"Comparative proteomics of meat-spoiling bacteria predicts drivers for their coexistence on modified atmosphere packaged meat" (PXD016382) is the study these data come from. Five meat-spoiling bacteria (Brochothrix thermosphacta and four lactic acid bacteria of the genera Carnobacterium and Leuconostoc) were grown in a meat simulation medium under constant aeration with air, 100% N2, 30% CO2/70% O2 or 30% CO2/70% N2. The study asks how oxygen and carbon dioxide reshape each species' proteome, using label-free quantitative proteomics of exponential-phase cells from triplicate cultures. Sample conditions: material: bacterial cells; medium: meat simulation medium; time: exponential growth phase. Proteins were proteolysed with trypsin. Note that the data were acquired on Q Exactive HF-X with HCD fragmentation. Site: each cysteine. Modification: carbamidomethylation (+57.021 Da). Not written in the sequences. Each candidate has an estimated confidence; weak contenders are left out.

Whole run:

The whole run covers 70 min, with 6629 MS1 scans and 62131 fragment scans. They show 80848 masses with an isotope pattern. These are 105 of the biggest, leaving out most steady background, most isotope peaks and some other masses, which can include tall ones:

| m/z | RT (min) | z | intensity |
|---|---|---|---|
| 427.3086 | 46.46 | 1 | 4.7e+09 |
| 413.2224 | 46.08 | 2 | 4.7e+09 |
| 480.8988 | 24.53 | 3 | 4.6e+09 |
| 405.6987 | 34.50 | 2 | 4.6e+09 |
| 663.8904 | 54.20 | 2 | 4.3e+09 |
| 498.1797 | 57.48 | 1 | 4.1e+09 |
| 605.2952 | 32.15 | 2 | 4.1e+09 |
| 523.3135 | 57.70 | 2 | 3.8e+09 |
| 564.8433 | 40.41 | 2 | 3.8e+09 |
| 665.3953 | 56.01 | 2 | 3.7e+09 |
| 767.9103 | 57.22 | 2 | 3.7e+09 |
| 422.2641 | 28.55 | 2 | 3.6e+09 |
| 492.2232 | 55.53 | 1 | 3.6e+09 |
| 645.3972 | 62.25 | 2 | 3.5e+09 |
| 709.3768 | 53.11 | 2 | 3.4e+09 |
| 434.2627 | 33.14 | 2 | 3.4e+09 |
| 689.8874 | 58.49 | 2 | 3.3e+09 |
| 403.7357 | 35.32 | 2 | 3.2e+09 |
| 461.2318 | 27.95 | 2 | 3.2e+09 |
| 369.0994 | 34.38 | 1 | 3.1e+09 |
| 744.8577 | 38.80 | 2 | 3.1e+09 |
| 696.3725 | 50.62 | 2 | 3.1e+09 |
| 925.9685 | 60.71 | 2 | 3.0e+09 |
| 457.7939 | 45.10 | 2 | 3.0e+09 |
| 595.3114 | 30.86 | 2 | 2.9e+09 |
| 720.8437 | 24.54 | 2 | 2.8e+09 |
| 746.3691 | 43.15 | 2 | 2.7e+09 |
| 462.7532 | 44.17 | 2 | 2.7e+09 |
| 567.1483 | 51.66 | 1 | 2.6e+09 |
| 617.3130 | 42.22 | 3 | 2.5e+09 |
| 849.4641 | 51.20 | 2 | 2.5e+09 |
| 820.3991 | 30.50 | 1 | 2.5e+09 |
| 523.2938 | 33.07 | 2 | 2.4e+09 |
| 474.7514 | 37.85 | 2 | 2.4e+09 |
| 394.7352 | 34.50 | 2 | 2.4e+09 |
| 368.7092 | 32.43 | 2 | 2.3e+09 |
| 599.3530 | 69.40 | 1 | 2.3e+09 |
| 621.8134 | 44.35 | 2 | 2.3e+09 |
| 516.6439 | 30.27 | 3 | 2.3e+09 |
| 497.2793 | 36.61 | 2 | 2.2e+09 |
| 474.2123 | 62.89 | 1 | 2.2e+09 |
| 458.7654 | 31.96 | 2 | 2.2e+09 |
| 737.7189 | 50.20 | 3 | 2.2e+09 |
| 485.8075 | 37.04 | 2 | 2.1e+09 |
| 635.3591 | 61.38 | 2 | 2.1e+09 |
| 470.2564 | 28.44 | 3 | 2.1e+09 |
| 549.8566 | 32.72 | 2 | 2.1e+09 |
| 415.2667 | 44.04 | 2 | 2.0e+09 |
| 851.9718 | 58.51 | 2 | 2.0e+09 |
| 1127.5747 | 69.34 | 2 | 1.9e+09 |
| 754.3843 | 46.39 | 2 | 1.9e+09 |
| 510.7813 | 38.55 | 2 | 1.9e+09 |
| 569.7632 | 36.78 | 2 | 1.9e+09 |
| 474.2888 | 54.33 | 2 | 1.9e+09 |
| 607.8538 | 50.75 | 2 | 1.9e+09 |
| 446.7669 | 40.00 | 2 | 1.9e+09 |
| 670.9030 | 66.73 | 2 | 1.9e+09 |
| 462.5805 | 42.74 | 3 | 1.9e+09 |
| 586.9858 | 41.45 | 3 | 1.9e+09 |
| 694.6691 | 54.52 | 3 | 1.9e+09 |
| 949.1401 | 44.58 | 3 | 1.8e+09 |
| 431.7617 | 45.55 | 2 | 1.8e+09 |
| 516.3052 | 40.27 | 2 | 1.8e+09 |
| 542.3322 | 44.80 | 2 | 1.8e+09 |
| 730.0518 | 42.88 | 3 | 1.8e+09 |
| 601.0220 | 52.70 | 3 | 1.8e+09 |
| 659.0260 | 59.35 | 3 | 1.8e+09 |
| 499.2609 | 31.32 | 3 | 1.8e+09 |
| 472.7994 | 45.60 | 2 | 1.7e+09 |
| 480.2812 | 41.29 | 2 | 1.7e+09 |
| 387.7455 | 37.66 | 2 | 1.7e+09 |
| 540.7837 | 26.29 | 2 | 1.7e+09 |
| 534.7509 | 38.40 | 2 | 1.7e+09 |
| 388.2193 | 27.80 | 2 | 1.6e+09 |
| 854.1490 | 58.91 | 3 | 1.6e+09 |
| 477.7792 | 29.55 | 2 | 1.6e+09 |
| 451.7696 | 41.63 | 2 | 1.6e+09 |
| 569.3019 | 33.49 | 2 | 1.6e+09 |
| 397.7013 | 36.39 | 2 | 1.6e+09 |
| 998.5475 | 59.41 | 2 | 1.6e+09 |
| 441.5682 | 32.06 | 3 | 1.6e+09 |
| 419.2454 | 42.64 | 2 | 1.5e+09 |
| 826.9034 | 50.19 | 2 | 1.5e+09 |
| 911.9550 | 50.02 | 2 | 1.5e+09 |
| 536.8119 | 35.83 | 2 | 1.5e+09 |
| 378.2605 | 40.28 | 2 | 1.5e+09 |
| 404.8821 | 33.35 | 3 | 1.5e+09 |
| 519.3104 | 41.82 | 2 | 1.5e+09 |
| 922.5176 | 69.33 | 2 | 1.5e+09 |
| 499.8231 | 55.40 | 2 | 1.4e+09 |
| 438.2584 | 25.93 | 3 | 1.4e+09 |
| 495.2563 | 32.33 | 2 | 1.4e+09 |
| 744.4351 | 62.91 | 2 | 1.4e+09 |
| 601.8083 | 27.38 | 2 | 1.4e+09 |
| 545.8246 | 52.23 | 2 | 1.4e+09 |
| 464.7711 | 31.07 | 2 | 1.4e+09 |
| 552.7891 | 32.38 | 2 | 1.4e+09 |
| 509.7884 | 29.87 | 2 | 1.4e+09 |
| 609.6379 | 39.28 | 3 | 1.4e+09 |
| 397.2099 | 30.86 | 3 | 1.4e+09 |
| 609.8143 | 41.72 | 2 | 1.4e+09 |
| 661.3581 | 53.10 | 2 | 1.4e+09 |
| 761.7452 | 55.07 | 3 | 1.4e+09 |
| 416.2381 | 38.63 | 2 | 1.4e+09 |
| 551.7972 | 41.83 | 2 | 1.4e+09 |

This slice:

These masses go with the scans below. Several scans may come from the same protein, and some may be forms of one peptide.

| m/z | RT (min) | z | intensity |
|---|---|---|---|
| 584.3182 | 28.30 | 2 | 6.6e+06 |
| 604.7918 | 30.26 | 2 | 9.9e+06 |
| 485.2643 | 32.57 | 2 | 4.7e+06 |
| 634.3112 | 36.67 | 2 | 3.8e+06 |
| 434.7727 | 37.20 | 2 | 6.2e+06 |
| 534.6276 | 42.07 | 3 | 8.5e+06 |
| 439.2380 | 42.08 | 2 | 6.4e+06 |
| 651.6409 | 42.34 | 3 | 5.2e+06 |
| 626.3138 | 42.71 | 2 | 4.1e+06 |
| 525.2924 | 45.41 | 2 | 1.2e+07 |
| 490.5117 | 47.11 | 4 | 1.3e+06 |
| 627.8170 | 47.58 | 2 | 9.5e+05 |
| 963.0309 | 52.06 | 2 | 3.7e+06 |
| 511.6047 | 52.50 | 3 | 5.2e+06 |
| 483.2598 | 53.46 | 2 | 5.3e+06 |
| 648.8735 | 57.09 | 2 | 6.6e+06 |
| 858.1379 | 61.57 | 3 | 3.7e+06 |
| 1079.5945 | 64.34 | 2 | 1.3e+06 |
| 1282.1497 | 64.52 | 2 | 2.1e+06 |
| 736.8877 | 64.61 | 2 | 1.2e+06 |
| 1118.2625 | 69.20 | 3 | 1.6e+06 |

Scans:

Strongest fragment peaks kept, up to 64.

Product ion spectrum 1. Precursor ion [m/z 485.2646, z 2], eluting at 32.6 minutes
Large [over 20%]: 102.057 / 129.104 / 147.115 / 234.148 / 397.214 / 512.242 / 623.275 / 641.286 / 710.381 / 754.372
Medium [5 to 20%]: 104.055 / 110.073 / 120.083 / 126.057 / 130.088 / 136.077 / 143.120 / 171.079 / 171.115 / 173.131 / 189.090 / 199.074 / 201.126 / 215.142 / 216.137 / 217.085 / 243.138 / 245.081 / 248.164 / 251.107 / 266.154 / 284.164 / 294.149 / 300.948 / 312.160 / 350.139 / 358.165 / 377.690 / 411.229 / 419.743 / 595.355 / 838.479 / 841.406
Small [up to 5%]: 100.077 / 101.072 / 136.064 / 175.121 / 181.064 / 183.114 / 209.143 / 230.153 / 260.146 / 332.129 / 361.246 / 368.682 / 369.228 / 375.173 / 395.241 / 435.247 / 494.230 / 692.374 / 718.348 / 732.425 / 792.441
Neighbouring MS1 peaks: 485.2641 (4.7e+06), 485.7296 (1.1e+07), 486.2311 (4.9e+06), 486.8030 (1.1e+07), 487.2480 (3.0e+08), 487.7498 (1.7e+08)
Sequences that fit: {"MKDSFITK": "confident"}
Source protein: TetR/AcrR family transcriptional regulator (RAK27_11640, A0AAW9K0B7)
Peaks accounted for: 104.055 Imm-M, 120.083 Imm-F, 129.104 y1-H2O, 130.088 y1-NH3, 147.115 y1, 230.153 y2-H2O, 248.164 y2, 260.146 b2, 332.129 int DSF-H2O, 350.139 int DSF, 361.246 y3, 375.173 b3, 411.229 y7-NH3^2, 419.743 y7^2, 595.355 y5, 692.374 y6-H2O, 710.381 y6, 838.479 y7

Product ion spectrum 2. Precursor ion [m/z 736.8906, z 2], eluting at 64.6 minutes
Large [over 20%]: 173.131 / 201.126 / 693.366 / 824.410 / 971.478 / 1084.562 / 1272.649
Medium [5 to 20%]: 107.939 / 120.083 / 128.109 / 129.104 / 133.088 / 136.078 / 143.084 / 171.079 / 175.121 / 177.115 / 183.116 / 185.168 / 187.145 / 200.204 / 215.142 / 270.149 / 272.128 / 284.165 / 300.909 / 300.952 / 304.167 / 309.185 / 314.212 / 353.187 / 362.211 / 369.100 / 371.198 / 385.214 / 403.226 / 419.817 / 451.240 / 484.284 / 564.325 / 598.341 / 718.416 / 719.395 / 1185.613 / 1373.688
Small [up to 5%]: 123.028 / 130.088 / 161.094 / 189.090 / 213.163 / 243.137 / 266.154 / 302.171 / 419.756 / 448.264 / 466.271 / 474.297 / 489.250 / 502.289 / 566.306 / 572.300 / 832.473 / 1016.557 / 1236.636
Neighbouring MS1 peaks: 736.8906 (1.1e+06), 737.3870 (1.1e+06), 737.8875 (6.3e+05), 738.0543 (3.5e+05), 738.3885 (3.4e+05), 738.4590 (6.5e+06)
Sequences that fit: {"VTSTLFMELFER": "confident"}
Source protein: TetR/AcrR family transcriptional regulator (RAK27_11640, A0AAW9K0B7)
Peaks accounted for: 120.083 Imm-F, 161.094 int TS-CO, 171.079 int TS-H2O, 173.131 a2, 175.121 y1, 183.116 b2-H2O, 187.145 int TL-CO, 189.090 int TS, 201.126 b2, 215.142 int TL, 243.137 int EL, 270.149 b3-H2O, 304.167 y2, 362.211 int TLF, 371.198 b4-H2O, 403.226 int TSTL, 451.240 y3, 474.297 a5, 484.284 b5-H2O, 502.289 b5, 564.325 y4, 693.366 y5, 824.410 y6, 971.478 y7, 1084.562 y8, 1185.613 y9, 1272.649 y10, 1373.688 y11

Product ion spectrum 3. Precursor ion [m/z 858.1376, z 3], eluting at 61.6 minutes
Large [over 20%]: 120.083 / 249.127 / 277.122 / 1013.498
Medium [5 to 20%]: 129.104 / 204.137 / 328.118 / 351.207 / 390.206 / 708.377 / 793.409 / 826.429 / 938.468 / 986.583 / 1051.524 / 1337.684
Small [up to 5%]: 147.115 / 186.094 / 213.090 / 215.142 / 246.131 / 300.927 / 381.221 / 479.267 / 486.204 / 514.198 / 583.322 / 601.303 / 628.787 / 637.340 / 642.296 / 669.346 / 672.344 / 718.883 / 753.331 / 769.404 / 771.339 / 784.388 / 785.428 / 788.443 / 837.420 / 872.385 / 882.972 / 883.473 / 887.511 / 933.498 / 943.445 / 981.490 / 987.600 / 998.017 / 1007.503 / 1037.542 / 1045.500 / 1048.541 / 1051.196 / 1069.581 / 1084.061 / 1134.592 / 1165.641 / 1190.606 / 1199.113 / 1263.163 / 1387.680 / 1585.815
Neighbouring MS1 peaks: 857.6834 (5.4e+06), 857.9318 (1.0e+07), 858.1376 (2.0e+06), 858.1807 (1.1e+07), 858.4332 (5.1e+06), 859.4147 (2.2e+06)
Sequences that fit: {"LGDKINFVVPTGNFGNILAGYYAK at M+1": "fairly confident"}
Source protein: Threonine synthase (thrC, A0AAW9K2K4)
Peaks accounted for: 120.083 Imm-F, 129.104 y1-H2O, 147.115 y1, 381.221 y3, 601.303 y5, 672.344 y6, 785.428 y7, 788.443 b7, 793.409 y15^2, 883.473 y17-H2O^2, 887.511 b8, 986.583 b9, 1069.581 y10, 1585.815 y15

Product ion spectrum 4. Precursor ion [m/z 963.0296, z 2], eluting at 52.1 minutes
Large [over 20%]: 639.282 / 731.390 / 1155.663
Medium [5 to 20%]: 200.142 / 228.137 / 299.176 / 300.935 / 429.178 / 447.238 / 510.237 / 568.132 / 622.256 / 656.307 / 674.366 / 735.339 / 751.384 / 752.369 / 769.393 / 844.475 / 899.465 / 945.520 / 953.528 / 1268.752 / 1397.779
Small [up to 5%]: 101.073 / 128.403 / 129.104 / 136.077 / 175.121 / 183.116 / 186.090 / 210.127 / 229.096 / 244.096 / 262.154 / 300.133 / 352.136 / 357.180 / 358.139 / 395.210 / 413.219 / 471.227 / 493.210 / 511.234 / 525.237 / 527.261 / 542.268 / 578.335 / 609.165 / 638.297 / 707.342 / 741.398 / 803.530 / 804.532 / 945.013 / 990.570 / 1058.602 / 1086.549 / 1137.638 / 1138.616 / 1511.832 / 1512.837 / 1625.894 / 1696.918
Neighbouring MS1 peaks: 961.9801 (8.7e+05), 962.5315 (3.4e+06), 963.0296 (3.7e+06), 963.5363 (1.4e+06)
Sequences that fit: {"QVANNELPLTIGGGIGQSR at M+1": "confident"}
Source protein: Aspartate--ammonia ligase (asnA, A0AAW9JTR1)
Peaks accounted for: 101.073 a1, 175.121 y1, 186.090 int AN, 200.142 a2, 210.127 b2-H2O, 228.137 b2, 229.096 int NN, 244.096 int NE, 262.154 y2, 299.176 b3, 300.133 int ANN, 357.180 int NEL, 358.139 int NNE, 395.210 b4-H2O, 413.219 b4, 429.178 int ANNE, 447.238 y4, 471.227 int NNEL, 510.237 b5-NH3, 527.261 b5, 578.335 y12^2, 638.297 b6-H2O, 639.282 b6-NH3, 656.307 b6, 674.366 y7, 731.390 y8, 741.398 a7, 751.384 b7-H2O, 752.369 b7-NH3, 769.393 b7, 844.475 y9, 945.520 y10, 953.528 precursor-H2O^2, 1058.602 y11, 1155.663 y12, 1268.752 y13, 1397.779 y14, 1511.832 y15, 1512.837 y15 isotope, 1625.894 y16, 1696.918 y17

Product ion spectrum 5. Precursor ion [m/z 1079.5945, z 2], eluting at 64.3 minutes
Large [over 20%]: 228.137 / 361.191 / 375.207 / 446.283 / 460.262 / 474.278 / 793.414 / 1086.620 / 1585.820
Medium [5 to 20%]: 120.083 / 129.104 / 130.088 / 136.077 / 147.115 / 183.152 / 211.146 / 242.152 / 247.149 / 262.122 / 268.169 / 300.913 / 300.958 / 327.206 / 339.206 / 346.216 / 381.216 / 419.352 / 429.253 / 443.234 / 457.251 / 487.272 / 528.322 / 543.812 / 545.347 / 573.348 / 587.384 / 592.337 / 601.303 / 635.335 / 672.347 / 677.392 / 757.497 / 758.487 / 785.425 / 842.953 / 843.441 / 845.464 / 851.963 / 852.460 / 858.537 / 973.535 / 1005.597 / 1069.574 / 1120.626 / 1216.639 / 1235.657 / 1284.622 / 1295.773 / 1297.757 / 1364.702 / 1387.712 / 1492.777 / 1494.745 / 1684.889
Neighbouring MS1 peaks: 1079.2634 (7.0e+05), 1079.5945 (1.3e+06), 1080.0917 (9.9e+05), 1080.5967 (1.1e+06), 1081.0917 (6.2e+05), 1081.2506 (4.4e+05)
Sequences that fit: {"INFVVPTGNFGNILAGYYAK": "fairly confident"}
Source protein: Threonine synthase (thrC, A0AAW9K2K4)
Peaks accounted for: 120.083 Imm-F, 129.104 y1-H2O, 130.088 y1-NH3, 136.077 Imm-Y, 147.115 y1, 228.137 b2, 242.152 int LAG, 247.149 int FV, 262.122 int NF, 346.216 int FVV, 361.191 int NFV, 375.207 b3, 381.216 y3, 446.283 a4, 457.251 b4-NH3, 460.262 int NFVV, 474.278 b4, 545.347 a5, 573.348 b5, 601.303 y5, 672.347 y6, 785.425 y7, 793.414 y15^2, 842.953 y16^2, 1069.574 y10, 1216.639 y11, 1387.712 y13, 1585.820 y15, 1684.889 y16

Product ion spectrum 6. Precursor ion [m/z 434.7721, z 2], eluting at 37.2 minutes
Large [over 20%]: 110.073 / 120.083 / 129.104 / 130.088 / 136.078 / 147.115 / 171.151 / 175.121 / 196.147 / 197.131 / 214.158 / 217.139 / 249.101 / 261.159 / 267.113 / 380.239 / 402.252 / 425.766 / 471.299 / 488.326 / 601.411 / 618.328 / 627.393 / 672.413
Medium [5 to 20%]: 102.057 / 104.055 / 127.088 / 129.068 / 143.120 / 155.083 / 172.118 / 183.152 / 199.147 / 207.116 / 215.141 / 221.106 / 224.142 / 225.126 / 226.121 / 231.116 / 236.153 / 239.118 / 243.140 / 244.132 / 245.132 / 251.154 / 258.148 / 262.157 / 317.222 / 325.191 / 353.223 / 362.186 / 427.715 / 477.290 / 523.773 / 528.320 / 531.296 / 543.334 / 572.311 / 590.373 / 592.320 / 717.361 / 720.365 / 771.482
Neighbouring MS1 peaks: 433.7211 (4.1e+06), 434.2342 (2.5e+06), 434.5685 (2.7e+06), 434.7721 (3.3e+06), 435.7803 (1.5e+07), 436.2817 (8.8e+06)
Sequences that fit: {"QIGVPINK": "leaning"}
Source protein: Threonine synthase (thrC, A0AAW9K2K4), if the peptide is right
Peaks accounted for: 129.104 y1-H2O, 130.088 y1-NH3, 147.115 y1, 214.158 a2, 224.142 b2-H2O, 225.126 b2-NH3, 236.153 y4^2, 244.132 y2-NH3, 261.159 y2, 325.191 int PIN, 425.766 precursor-H2O^2, 471.299 y4, 477.290 b5-H2O, 590.373 b6-H2O, 627.393 y6

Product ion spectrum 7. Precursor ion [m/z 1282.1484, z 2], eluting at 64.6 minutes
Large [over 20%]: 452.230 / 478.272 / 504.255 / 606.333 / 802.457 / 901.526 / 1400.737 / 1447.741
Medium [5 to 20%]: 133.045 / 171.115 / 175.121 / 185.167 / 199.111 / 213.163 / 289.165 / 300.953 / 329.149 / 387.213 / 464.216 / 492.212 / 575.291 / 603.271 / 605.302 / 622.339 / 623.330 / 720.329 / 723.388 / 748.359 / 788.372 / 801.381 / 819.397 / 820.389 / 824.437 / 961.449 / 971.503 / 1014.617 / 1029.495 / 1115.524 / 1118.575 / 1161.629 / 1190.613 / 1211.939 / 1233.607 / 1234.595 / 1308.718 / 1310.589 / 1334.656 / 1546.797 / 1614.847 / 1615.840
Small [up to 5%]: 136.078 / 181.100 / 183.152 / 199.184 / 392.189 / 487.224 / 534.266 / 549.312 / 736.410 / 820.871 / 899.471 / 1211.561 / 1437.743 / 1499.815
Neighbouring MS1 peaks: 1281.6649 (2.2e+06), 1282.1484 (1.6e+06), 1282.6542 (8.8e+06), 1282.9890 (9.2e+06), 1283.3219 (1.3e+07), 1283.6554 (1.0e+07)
Sequences that fit: {"LICASNENNVLTDFFTTGIYNR at M+1": "fairly confident"}
Source protein: Threonine synthase (thrC, A0AAW9K2K4)
Peaks accounted for: 133.045 Imm-C(cam), 136.078 Imm-Y, 175.121 y1, 199.184 a2, 289.165 y2, 387.213 b3, 452.230 y3, 622.339 y5, 723.388 y6, 788.372 b7, 824.437 y7, 971.503 y8, 1115.524 b10, 1118.575 y9, 1233.607 y10, 1334.656 y11, 1447.741 y12, 1546.797 y13

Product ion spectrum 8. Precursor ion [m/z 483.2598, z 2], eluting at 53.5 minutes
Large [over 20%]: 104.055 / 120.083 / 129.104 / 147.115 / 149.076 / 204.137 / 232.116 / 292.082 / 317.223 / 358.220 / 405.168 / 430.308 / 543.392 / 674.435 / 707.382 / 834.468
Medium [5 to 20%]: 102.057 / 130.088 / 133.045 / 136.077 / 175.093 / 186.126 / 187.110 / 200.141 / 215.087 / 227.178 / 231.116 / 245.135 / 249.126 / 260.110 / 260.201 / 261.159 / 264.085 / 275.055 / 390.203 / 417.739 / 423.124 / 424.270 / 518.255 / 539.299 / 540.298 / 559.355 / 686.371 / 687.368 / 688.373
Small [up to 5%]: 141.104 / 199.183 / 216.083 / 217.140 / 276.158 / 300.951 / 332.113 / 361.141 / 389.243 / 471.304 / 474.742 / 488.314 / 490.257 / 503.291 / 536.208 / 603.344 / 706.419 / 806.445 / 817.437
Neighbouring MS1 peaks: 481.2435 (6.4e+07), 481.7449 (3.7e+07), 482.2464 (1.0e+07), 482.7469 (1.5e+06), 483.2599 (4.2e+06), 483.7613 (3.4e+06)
Sequences that fit: {"MCMLLLGK": "confident"}
Source protein: Aspartate--ammonia ligase (asnA, A0AAW9JTR1)
Peaks accounted for: 104.055 Imm-M, 129.104 y1-H2O, 130.088 y1-NH3, 133.045 Imm-C(cam), 147.115 y1, 186.126 y2-H2O, 187.110 y2-NH3, 199.183 int LL-CO, 204.137 y2, 217.140 int ML-CO, 227.178 int LL, 245.135 int ML, 264.085 a2, 292.082 b2, 317.223 y3, 358.220 int MLL, 405.168 int CML, 417.739 y7^2, 423.124 b3, 430.308 y4, 471.304 int MLLL, 474.742 precursor-NH3^2, 518.255 int CMLL, 536.208 b4, 543.392 y5, 674.435 y6, 817.437 y7-NH3, 834.468 y7

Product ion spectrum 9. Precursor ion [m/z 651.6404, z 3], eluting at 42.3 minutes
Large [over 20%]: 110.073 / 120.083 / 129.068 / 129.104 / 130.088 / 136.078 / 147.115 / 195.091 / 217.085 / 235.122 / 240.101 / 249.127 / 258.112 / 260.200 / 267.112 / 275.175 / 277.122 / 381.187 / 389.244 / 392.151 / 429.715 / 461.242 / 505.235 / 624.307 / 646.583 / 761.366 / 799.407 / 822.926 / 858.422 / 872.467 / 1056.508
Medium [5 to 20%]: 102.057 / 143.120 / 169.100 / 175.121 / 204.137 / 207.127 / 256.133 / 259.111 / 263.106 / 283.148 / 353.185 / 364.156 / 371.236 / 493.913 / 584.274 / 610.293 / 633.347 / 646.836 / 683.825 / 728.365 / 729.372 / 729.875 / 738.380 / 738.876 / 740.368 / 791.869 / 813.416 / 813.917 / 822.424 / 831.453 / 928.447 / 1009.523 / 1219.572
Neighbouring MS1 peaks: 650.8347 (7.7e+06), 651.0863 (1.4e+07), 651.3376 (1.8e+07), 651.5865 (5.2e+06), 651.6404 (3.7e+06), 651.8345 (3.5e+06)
Sequences that fit: {"EQLSEFYGAEASEHEVK": "confident"}
Source protein: Threonine synthase (thrC, A0AAW9K2K4)
Peaks accounted for: 102.057 a1, 110.073 Imm-H, 120.083 Imm-F, 129.104 y1-H2O, 130.088 y1-NH3, 136.078 Imm-Y, 147.115 y1, 240.101 b2-H2O, 258.112 b2, 353.185 b3-H2O, 364.156 int SEF, 610.293 y11^2, 624.307 y5-NH3, 683.825 y12^2, 728.365 y6, 791.869 y14^2, 799.407 y7, 928.447 y8, 1056.508 y10, 1219.572 y11
Probable co-eluting peptide: EFIGHGIGPTIHESPAVPHYGEAGK (4+), giving 204.137 y2, 275.175 y3, 277.122 b2, 461.242 y5, 761.366 y7, 858.422 y8, 1009.523 b10

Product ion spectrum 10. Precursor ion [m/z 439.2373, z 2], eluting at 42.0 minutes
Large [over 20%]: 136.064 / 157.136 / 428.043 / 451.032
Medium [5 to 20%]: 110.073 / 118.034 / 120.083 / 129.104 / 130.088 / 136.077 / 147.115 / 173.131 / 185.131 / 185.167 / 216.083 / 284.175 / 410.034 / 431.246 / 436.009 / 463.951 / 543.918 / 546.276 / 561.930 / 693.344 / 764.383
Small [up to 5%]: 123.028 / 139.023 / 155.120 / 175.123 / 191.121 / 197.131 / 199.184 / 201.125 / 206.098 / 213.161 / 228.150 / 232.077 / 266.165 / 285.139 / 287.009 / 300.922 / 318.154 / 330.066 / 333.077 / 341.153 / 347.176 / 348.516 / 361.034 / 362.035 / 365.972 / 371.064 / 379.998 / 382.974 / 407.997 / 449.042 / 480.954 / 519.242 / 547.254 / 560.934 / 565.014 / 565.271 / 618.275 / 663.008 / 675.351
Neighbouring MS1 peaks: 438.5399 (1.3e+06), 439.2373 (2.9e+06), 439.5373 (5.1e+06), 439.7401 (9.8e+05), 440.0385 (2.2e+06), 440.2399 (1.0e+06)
Sequences that fit: {"LAFDFHK": "confident"}
Source protein: Aspartate--ammonia ligase (asnA, A0AAW9JTR1)
Peaks accounted for: 110.073 Imm-H, 120.083 Imm-F, 129.104 y1-H2O, 130.088 y1-NH3, 147.115 y1, 157.136 a2, 185.131 b2, 266.165 y2-H2O, 284.175 y2, 347.176 y5^2, 431.246 y3, 546.276 y4, 693.344 y5, 764.383 y6

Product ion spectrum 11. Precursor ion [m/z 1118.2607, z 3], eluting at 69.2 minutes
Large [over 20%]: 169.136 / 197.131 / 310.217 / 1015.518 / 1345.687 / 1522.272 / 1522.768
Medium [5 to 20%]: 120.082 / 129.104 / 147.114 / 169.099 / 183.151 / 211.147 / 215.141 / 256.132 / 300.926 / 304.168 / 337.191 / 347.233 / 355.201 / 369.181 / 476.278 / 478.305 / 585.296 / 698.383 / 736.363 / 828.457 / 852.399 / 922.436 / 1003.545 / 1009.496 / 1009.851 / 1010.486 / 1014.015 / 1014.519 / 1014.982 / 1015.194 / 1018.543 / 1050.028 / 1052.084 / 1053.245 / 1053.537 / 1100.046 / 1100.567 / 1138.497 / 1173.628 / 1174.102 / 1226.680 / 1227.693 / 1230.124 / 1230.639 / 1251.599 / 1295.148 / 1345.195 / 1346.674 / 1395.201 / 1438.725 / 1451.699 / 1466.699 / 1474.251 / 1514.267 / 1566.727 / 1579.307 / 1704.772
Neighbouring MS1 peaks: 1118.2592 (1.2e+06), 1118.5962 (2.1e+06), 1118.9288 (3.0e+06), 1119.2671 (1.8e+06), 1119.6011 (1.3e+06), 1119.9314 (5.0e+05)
Sequences that fit: {"VPIPASVTELFTAPILHDTVIESADMEETVK": "confident"}
Source protein: Threonine synthase (thrC, A0AAW9K2K4)
Peaks accounted for: 120.082 Imm-F, 129.104 y1-H2O, 147.114 y1, 169.136 a2, 197.131 b2, 256.132 int PAS, 310.217 b3, 347.233 y3, 355.201 int PASV, 476.278 y4, 478.305 b5, 585.296 int PASVTE, 736.363 y6, 852.399 y15^2, 922.436 y8, 1014.015 y18^2, 1014.519 y18^2 isotope, 1015.194 y28^3, 1100.046 y20^2, 1138.497 y10, 1230.124 y22^2, 1251.599 y11, 1345.195 y24^2, 1345.687 y24^2 isotope, 1451.699 y13, 1522.272 y28^2, 1522.768 y28^2 isotope, 1566.727 y14

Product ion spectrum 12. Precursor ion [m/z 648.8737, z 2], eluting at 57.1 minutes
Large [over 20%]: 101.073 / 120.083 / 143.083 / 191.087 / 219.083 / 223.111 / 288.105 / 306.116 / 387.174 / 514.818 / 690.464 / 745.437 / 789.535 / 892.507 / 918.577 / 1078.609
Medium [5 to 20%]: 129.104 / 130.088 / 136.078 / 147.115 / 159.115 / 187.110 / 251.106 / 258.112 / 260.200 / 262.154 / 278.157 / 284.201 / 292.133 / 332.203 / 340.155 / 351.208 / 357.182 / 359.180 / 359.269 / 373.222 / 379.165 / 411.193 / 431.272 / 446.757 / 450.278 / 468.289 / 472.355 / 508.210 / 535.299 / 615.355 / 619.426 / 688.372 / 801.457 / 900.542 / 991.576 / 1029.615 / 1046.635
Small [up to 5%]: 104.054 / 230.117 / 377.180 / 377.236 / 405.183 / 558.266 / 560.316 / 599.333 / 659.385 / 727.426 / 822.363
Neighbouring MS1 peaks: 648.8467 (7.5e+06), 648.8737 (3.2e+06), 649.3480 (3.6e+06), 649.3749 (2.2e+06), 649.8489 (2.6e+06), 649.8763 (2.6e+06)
Sequences that fit: {"SYQEVAFIVLK": "confident"}
Source protein: Threonine synthase (thrC, A0AAW9K2K4)
Peaks accounted for: 101.073 Imm-Q, 120.083 Imm-F, 129.104 y1-H2O, 130.088 y1-NH3, 136.078 Imm-Y, 147.115 y1, 223.111 a2, 251.106 b2, 260.200 y2, 332.203 int AFI, 357.182 int QEV, 359.269 y3, 379.165 b3, 431.272 int VAFI, 472.355 y4, 508.210 b4, 514.818 y9-H2O^2, 619.426 y5, 690.464 y6, 789.535 y7, 918.577 y8, 1029.615 y9-NH3, 1046.635 y9

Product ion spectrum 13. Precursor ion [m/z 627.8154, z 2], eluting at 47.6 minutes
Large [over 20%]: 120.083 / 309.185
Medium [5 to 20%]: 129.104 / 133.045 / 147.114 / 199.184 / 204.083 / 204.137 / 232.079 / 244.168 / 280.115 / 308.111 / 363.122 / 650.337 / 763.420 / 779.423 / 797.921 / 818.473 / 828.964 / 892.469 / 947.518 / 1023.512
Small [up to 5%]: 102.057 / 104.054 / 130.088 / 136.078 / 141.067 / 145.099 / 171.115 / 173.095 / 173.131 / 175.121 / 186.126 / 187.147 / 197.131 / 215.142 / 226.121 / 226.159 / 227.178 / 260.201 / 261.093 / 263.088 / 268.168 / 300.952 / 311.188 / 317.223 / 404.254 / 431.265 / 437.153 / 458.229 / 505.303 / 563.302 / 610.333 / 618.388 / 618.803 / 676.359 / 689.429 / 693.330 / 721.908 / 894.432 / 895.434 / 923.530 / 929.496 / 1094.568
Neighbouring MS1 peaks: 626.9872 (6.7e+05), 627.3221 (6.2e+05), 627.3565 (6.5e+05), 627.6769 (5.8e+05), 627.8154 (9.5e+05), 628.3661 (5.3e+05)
Sequences that fit: {"CFEEALTGSLK": "confident"}
Source protein: Aspartate--ammonia ligase (asnA, A0AAW9JTR1)
Peaks accounted for: 102.057 Imm-E, 120.083 Imm-F, 129.104 y1-H2O, 130.088 y1-NH3, 133.045 a1, 147.114 y1, 260.201 y2, 280.115 a2, 308.111 b2, 404.254 y4, 437.153 b3, 505.303 y5, 618.388 y6, 618.803 precursor-H2O^2, 689.429 y7, 818.473 y8, 929.496 y9-H2O, 947.518 y9

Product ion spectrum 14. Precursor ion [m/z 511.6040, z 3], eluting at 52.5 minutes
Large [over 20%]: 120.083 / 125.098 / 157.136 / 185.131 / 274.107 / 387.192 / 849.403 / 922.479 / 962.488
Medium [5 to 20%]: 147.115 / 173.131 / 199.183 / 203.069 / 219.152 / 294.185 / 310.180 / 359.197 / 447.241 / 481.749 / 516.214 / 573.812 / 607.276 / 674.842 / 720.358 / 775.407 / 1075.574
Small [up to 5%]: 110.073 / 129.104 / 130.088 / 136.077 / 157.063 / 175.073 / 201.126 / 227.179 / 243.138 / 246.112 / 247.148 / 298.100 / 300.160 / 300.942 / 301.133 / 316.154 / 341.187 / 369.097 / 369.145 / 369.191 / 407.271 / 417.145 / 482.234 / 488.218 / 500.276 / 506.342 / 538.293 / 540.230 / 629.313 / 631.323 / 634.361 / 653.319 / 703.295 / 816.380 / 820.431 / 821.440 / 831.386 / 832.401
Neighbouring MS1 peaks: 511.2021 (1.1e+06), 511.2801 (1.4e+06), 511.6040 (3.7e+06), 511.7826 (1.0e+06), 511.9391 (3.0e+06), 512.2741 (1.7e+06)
Sequences that fit: {"AISDALIELCHYK": "confident"}
Source protein: TetR/AcrR family transcriptional regulator (RAK27_11640, A0AAW9K0B7)
Peaks accounted for: 110.073 Imm-H, 129.104 y1-H2O, 130.088 y1-NH3, 136.077 Imm-Y, 147.115 y1, 157.136 a2, 173.131 int IS-CO, 175.073 int SD-CO, 185.131 b2, 199.183 int LI-CO, 201.126 int IS, 203.069 int SD, 227.179 int LI, 243.138 int IE, 274.107 int SDA, 298.100 int CH, 300.160 int DAL, 301.133 int HY, 310.180 y2, 316.154 int ISD, 359.197 a4, 387.192 b4, 447.241 y3, 481.749 y7^2, 538.293 y8^2, 540.230 int ELCH, 573.812 y9^2, 607.276 y4, 631.323 y10^2, 674.842 y11^2, 720.358 y5, 831.386 y6-H2O, 849.403 y6, 962.488 y7, 1075.574 y8

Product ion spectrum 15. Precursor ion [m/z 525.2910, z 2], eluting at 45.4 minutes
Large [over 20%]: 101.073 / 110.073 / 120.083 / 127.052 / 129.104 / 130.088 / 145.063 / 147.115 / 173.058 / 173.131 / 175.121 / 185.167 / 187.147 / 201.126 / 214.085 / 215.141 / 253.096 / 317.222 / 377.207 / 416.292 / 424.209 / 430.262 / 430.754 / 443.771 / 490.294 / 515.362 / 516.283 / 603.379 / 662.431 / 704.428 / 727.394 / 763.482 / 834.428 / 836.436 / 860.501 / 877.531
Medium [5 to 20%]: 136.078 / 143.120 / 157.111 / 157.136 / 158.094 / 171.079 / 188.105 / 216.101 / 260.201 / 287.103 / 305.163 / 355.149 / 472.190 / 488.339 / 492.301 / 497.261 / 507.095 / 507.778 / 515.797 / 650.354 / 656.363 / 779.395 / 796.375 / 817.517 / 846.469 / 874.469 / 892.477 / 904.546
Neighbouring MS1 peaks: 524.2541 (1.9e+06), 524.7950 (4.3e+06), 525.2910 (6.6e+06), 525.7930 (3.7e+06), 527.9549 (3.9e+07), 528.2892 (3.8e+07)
Sequences that fit: {"GDNTFVVGIK": "confident"}
Source protein: Threonine synthase (thrC, A0AAW9K2K4)
Peaks accounted for: 120.083 Imm-F, 129.104 y1-H2O, 130.088 y1-NH3, 145.063 a2, 147.115 y1, 173.058 b2, 260.201 y2, 287.103 b3, 317.222 y3, 416.292 y4, 430.262 y8-H2O^2, 430.754 y8-NH3^2, 515.362 y5, 516.283 precursor-H2O^2, 662.431 y6, 763.482 y7, 860.501 y8-NH3, 877.531 y8

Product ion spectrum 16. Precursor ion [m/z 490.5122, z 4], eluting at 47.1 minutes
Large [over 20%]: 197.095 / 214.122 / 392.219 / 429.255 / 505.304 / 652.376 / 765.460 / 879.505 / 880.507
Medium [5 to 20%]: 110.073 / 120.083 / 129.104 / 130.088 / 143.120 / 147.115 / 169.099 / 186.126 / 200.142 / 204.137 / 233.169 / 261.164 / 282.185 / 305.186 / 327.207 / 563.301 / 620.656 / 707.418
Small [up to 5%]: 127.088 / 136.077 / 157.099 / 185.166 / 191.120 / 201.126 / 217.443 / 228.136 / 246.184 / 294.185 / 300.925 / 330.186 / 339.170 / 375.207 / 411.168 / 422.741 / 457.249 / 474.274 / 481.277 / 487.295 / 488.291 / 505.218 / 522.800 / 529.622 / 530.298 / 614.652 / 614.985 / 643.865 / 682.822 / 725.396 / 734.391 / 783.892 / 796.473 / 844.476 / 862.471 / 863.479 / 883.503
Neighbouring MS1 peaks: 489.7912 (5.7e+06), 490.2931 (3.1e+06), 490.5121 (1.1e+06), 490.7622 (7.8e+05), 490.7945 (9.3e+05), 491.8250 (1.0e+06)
Sequences that fit: {"VGDTHYLELSHGATLAFK": "confident"}
Source protein: Threonine synthase (thrC, A0AAW9K2K4)
Peaks accounted for: 110.073 Imm-H, 120.083 Imm-F, 129.104 a2, 130.088 y1-NH3, 136.077 Imm-Y, 147.115 y1, 157.099 b2, 294.185 y2, 422.741 y8^2, 457.249 y9-H2O^2, 522.800 y10^2, 529.622 y14^3, 563.301 y15^3, 620.656 y17^3, 643.865 y12^2, 707.418 y7, 725.396 y13^2, 844.476 y8
Probable co-eluting peptide: VNLFISTGK (2+), giving 204.137 y2, 214.122 b2, 305.186 y3, 327.207 b3, 392.219 y4, 474.274 b4, 505.304 y5, 652.376 y6, 765.460 y7, 879.505 y8

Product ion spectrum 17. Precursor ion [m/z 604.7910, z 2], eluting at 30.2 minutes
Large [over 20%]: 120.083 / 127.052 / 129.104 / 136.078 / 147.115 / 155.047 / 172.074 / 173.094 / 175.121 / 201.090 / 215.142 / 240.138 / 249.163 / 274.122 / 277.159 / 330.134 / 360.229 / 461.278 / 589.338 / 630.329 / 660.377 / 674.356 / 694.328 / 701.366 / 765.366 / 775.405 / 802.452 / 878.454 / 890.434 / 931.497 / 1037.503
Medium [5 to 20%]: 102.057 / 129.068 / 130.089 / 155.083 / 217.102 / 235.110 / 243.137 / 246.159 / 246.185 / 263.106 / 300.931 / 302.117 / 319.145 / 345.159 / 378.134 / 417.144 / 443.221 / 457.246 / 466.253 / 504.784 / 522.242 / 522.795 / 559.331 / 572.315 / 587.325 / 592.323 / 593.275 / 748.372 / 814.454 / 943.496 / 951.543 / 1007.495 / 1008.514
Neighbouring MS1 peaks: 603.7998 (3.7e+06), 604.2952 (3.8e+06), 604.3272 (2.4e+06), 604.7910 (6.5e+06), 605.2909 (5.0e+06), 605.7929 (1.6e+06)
Sequences that fit: {"GNFDDAQTNVK": "confident"}
Source protein: Threonine synthase (thrC, A0AAW9K2K4)
Peaks accounted for: 120.083 Imm-F, 129.104 y1-H2O, 130.089 y1-NH3, 147.115 y1, 155.047 b2-NH3, 172.074 b2, 246.185 y2, 302.117 b3-NH3, 319.145 b3, 360.229 y3, 378.134 int FDD, 417.144 b4-NH3, 461.278 y4, 572.315 y5-NH3, 589.338 y5, 660.377 y6, 775.405 y7, 890.434 y8, 1037.503 y9
Probable co-eluting peptide: YIEKDAALER (2+), giving 175.121 y1, 277.159 b2, 559.331 y5, 674.356 y6, 802.452 y7, 931.497 y8

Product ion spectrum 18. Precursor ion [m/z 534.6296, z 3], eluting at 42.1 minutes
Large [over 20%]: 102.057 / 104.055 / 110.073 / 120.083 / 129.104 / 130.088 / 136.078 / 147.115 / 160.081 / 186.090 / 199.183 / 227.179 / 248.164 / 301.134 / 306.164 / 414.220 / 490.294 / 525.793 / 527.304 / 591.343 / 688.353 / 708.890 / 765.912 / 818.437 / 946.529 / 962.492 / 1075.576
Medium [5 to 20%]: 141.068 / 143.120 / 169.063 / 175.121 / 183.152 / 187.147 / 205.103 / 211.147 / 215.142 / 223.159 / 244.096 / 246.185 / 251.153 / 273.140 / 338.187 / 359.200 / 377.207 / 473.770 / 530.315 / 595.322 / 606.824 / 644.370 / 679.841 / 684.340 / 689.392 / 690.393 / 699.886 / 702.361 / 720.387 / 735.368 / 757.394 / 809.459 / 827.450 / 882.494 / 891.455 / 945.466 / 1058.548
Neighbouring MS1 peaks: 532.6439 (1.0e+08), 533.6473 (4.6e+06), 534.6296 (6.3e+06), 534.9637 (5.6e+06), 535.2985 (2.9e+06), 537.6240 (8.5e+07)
Sequences that fit: {"LIYHIAGNETLETK": "confident"}
Source protein: Threonine synthase (thrC, A0AAW9K2K4)
Peaks accounted for: 102.057 Imm-E, 110.073 Imm-H, 129.104 y1-H2O, 130.088 y1-NH3, 136.078 Imm-Y, 147.115 y1, 187.147 int TL-CO, 199.183 a2, 215.142 int TL, 223.159 int HI-CO, 227.179 b2, 244.096 int NE, 248.164 y2, 251.153 int HI, 273.140 int YH-CO, 301.134 int YH, 359.200 y3-H2O, 377.207 y3, 414.220 int IYH, 490.294 y4, 527.304 b4, 591.343 y5, 606.824 y11^2, 679.841 y12-NH3^2, 688.353 y12^2, 720.387 y6, 882.494 b8, 891.455 y8, 945.466 y9-NH3, 962.492 y9, 1058.548 y10-NH3, 1075.576 y10

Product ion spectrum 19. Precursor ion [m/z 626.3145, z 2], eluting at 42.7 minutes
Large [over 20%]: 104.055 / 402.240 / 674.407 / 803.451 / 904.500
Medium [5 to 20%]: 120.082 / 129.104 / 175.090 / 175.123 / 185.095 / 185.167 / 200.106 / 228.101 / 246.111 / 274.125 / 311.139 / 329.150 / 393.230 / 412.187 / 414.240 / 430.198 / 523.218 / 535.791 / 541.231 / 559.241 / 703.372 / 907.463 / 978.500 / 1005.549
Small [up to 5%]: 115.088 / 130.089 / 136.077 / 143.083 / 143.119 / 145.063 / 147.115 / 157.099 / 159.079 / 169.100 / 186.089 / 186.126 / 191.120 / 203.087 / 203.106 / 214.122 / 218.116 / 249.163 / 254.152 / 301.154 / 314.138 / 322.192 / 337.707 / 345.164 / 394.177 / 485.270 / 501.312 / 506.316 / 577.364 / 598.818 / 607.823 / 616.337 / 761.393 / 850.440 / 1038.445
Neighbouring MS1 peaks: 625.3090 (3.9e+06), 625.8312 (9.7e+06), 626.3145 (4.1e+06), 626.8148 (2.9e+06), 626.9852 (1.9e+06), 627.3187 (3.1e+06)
Sequences that fit: {"AAMAGFSDVPGTK": "confident"}
Source protein: Threonine synthase (thrC, A0AAW9K2K4)
Peaks accounted for: 104.055 Imm-M, 115.088 a2, 120.082 Imm-F, 129.104 y1-H2O, 130.089 y1-NH3, 143.083 b2, 147.115 y1, 254.152 int VPG, 274.125 b3, 345.164 b4, 402.240 y4, 501.312 y5, 616.337 y6, 703.372 y7, 850.440 y8, 907.463 y9, 978.500 y10
Probable co-eluting peptide: SGTTTEPAIAFR (2+), giving 145.063 b2, 246.111 b3, 322.192 y2, 393.230 y3, 506.316 y4, 674.407 y6, 803.451 y7, 904.500 y8, 1005.549 y9

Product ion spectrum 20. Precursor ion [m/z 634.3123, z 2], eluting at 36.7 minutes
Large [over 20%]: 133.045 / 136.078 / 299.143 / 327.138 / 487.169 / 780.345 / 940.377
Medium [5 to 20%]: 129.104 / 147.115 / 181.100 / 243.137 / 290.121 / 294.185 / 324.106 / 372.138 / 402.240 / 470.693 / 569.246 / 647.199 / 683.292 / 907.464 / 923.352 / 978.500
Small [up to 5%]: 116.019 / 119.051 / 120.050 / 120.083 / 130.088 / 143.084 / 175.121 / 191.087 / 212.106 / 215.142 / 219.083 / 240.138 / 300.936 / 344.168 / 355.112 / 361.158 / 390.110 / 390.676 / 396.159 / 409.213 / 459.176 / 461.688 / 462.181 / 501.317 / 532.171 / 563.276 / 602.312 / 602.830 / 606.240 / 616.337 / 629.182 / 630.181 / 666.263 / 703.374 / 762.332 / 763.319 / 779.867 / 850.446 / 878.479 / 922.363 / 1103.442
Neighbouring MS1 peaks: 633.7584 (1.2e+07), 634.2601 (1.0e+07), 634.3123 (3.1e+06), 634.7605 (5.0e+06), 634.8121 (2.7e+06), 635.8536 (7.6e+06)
Against scan 19, this peptide measures about 16.00 Da heavier. The peaks in common include scan 19's y1, y4, y5, y6, y7, y8, y9 and y10. Shifted by that mass: that scan's b3 to 290.121, b4 to 361.158.
Sequences that fit: {"AAM[+15.9949]AGFSDVPGTK": "fairly confident"}
Source protein: Threonine synthase (thrC, A0AAW9K2K4)
Peaks accounted for: 120.083 Imm-F, 129.104 y1-H2O, 130.088 y1-NH3, 143.084 b2, 147.115 y1, 290.121 b3, 361.158 b4, 402.240 y4, 501.317 y5, 563.276 y11^2, 602.312 precursor-CH4SO^2, 616.337 y6, 703.374 y7, 850.446 y8, 907.464 y9, 978.500 y10
Probable co-eluting peptide: YYCPNCDFK (2+), giving 294.185 y2, 327.138 b2, 409.213 y3, 487.169 b3, 569.246 y4, 683.292 y5, 780.345 y6, 940.377 y7, 1103.442 y8

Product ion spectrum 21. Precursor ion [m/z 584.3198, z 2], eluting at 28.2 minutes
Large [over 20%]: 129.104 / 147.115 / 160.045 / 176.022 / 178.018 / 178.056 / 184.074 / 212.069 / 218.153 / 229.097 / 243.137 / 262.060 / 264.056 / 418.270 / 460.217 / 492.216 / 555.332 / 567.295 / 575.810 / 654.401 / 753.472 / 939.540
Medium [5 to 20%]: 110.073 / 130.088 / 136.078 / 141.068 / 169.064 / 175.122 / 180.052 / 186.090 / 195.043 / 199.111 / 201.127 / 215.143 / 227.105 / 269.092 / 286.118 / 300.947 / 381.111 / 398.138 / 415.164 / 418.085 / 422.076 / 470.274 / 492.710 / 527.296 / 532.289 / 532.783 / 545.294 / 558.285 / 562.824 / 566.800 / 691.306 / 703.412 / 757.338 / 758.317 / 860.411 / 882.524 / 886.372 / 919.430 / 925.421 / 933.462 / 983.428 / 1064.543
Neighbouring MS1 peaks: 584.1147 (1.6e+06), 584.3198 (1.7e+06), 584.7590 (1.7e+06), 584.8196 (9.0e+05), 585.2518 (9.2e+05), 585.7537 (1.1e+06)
Sequences that fit: {"NNGEVVHSLAK": "confident"}
Source protein: Aspartate--ammonia ligase (asnA, A0AAW9JTR1)
Peaks accounted for: 110.073 Imm-H, 129.104 y1-H2O, 130.088 y1-NH3, 147.115 y1, 201.127 y2-NH3, 212.069 b2-NH3, 218.153 y2, 229.097 b2, 269.092 b3-NH3, 286.118 b3, 398.138 b4-NH3, 415.164 b4, 418.270 y4, 470.274 y9^2, 527.296 y10^2, 555.332 y5, 575.810 precursor-NH3^2, 654.401 y6, 753.472 y7, 882.524 y8, 933.462 b9-NH3, 939.540 y9

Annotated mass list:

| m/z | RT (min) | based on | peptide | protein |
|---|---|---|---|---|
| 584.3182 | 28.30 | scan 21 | NNGEVVHSLAK | asnA |
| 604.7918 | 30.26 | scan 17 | GNFDDAQTNVK | thrC |
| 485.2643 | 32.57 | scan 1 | MKDSFITK | TetR/AcrR family transcriptional regulator (A0AAW9K0B7) |
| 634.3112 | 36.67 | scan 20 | AAM[+15.9949]AGFSDVPGTK | thrC |
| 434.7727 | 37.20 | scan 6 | QIGVPINK (uncertain) | thrC, if the peptide is right |
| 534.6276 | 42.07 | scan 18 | LIYHIAGNETLETK | thrC |
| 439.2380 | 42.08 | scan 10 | LAFDFHK | asnA |
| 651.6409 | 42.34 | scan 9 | EQLSEFYGAEASEHEVK | thrC |
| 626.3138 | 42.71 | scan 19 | AAMAGFSDVPGTK | thrC |
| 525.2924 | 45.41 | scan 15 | GDNTFVVGIK | thrC |
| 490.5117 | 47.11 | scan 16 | VGDTHYLELSHGATLAFK | thrC |
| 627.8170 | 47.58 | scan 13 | CFEEALTGSLK | asnA |
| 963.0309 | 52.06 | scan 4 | QVANNELPLTIGGGIGQSR at M+1 | asnA |
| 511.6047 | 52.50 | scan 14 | AISDALIELCHYK | TetR/AcrR family transcriptional regulator (A0AAW9K0B7) |
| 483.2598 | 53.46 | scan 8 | MCMLLLGK | asnA |
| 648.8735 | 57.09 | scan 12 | SYQEVAFIVLK | thrC |
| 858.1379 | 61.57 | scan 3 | LGDKINFVVPTGNFGNILAGYYAK at M+1 | thrC |
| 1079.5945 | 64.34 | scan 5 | INFVVPTGNFGNILAGYYAK | thrC |
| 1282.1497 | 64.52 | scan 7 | LICASNENNVLTDFFTTGIYNR at M+1 | thrC |
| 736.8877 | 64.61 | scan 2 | VTSTLFMELFER | TetR/AcrR family transcriptional regulator (A0AAW9K0B7) |
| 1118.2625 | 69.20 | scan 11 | VPIPASVTELFTAPILHDTVIESADMEETVK | thrC |

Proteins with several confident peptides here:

- Scans 1, 2 and 14: 3 peptides of TetR/AcrR family transcriptional regulator (RAK27_11640, A0AAW9K0B7). These scans cover residues 1-8, 10-22 and 111-122 of its 186 residues.
- Scans 3, 5, 7, 9, 11, 12, 15, 16, 17, 18, 19 and 20: 11 peptides of Threonine synthase (thrC, A0AAW9K2K4). These scans cover residues 51-61, 95-112, 149-161, 184-204, 256-279, 288-309, 332-345, 365-381 and 460-490 of its 497 residues. Scan 6 may belong here too.
- Scans 4, 8, 10, 13 and 21: 5 peptides of Aspartate--ammonia ligase (asnA, A0AAW9JTR1). These scans cover residues 29-39, 75-85 and 275-308 of its 334 residues.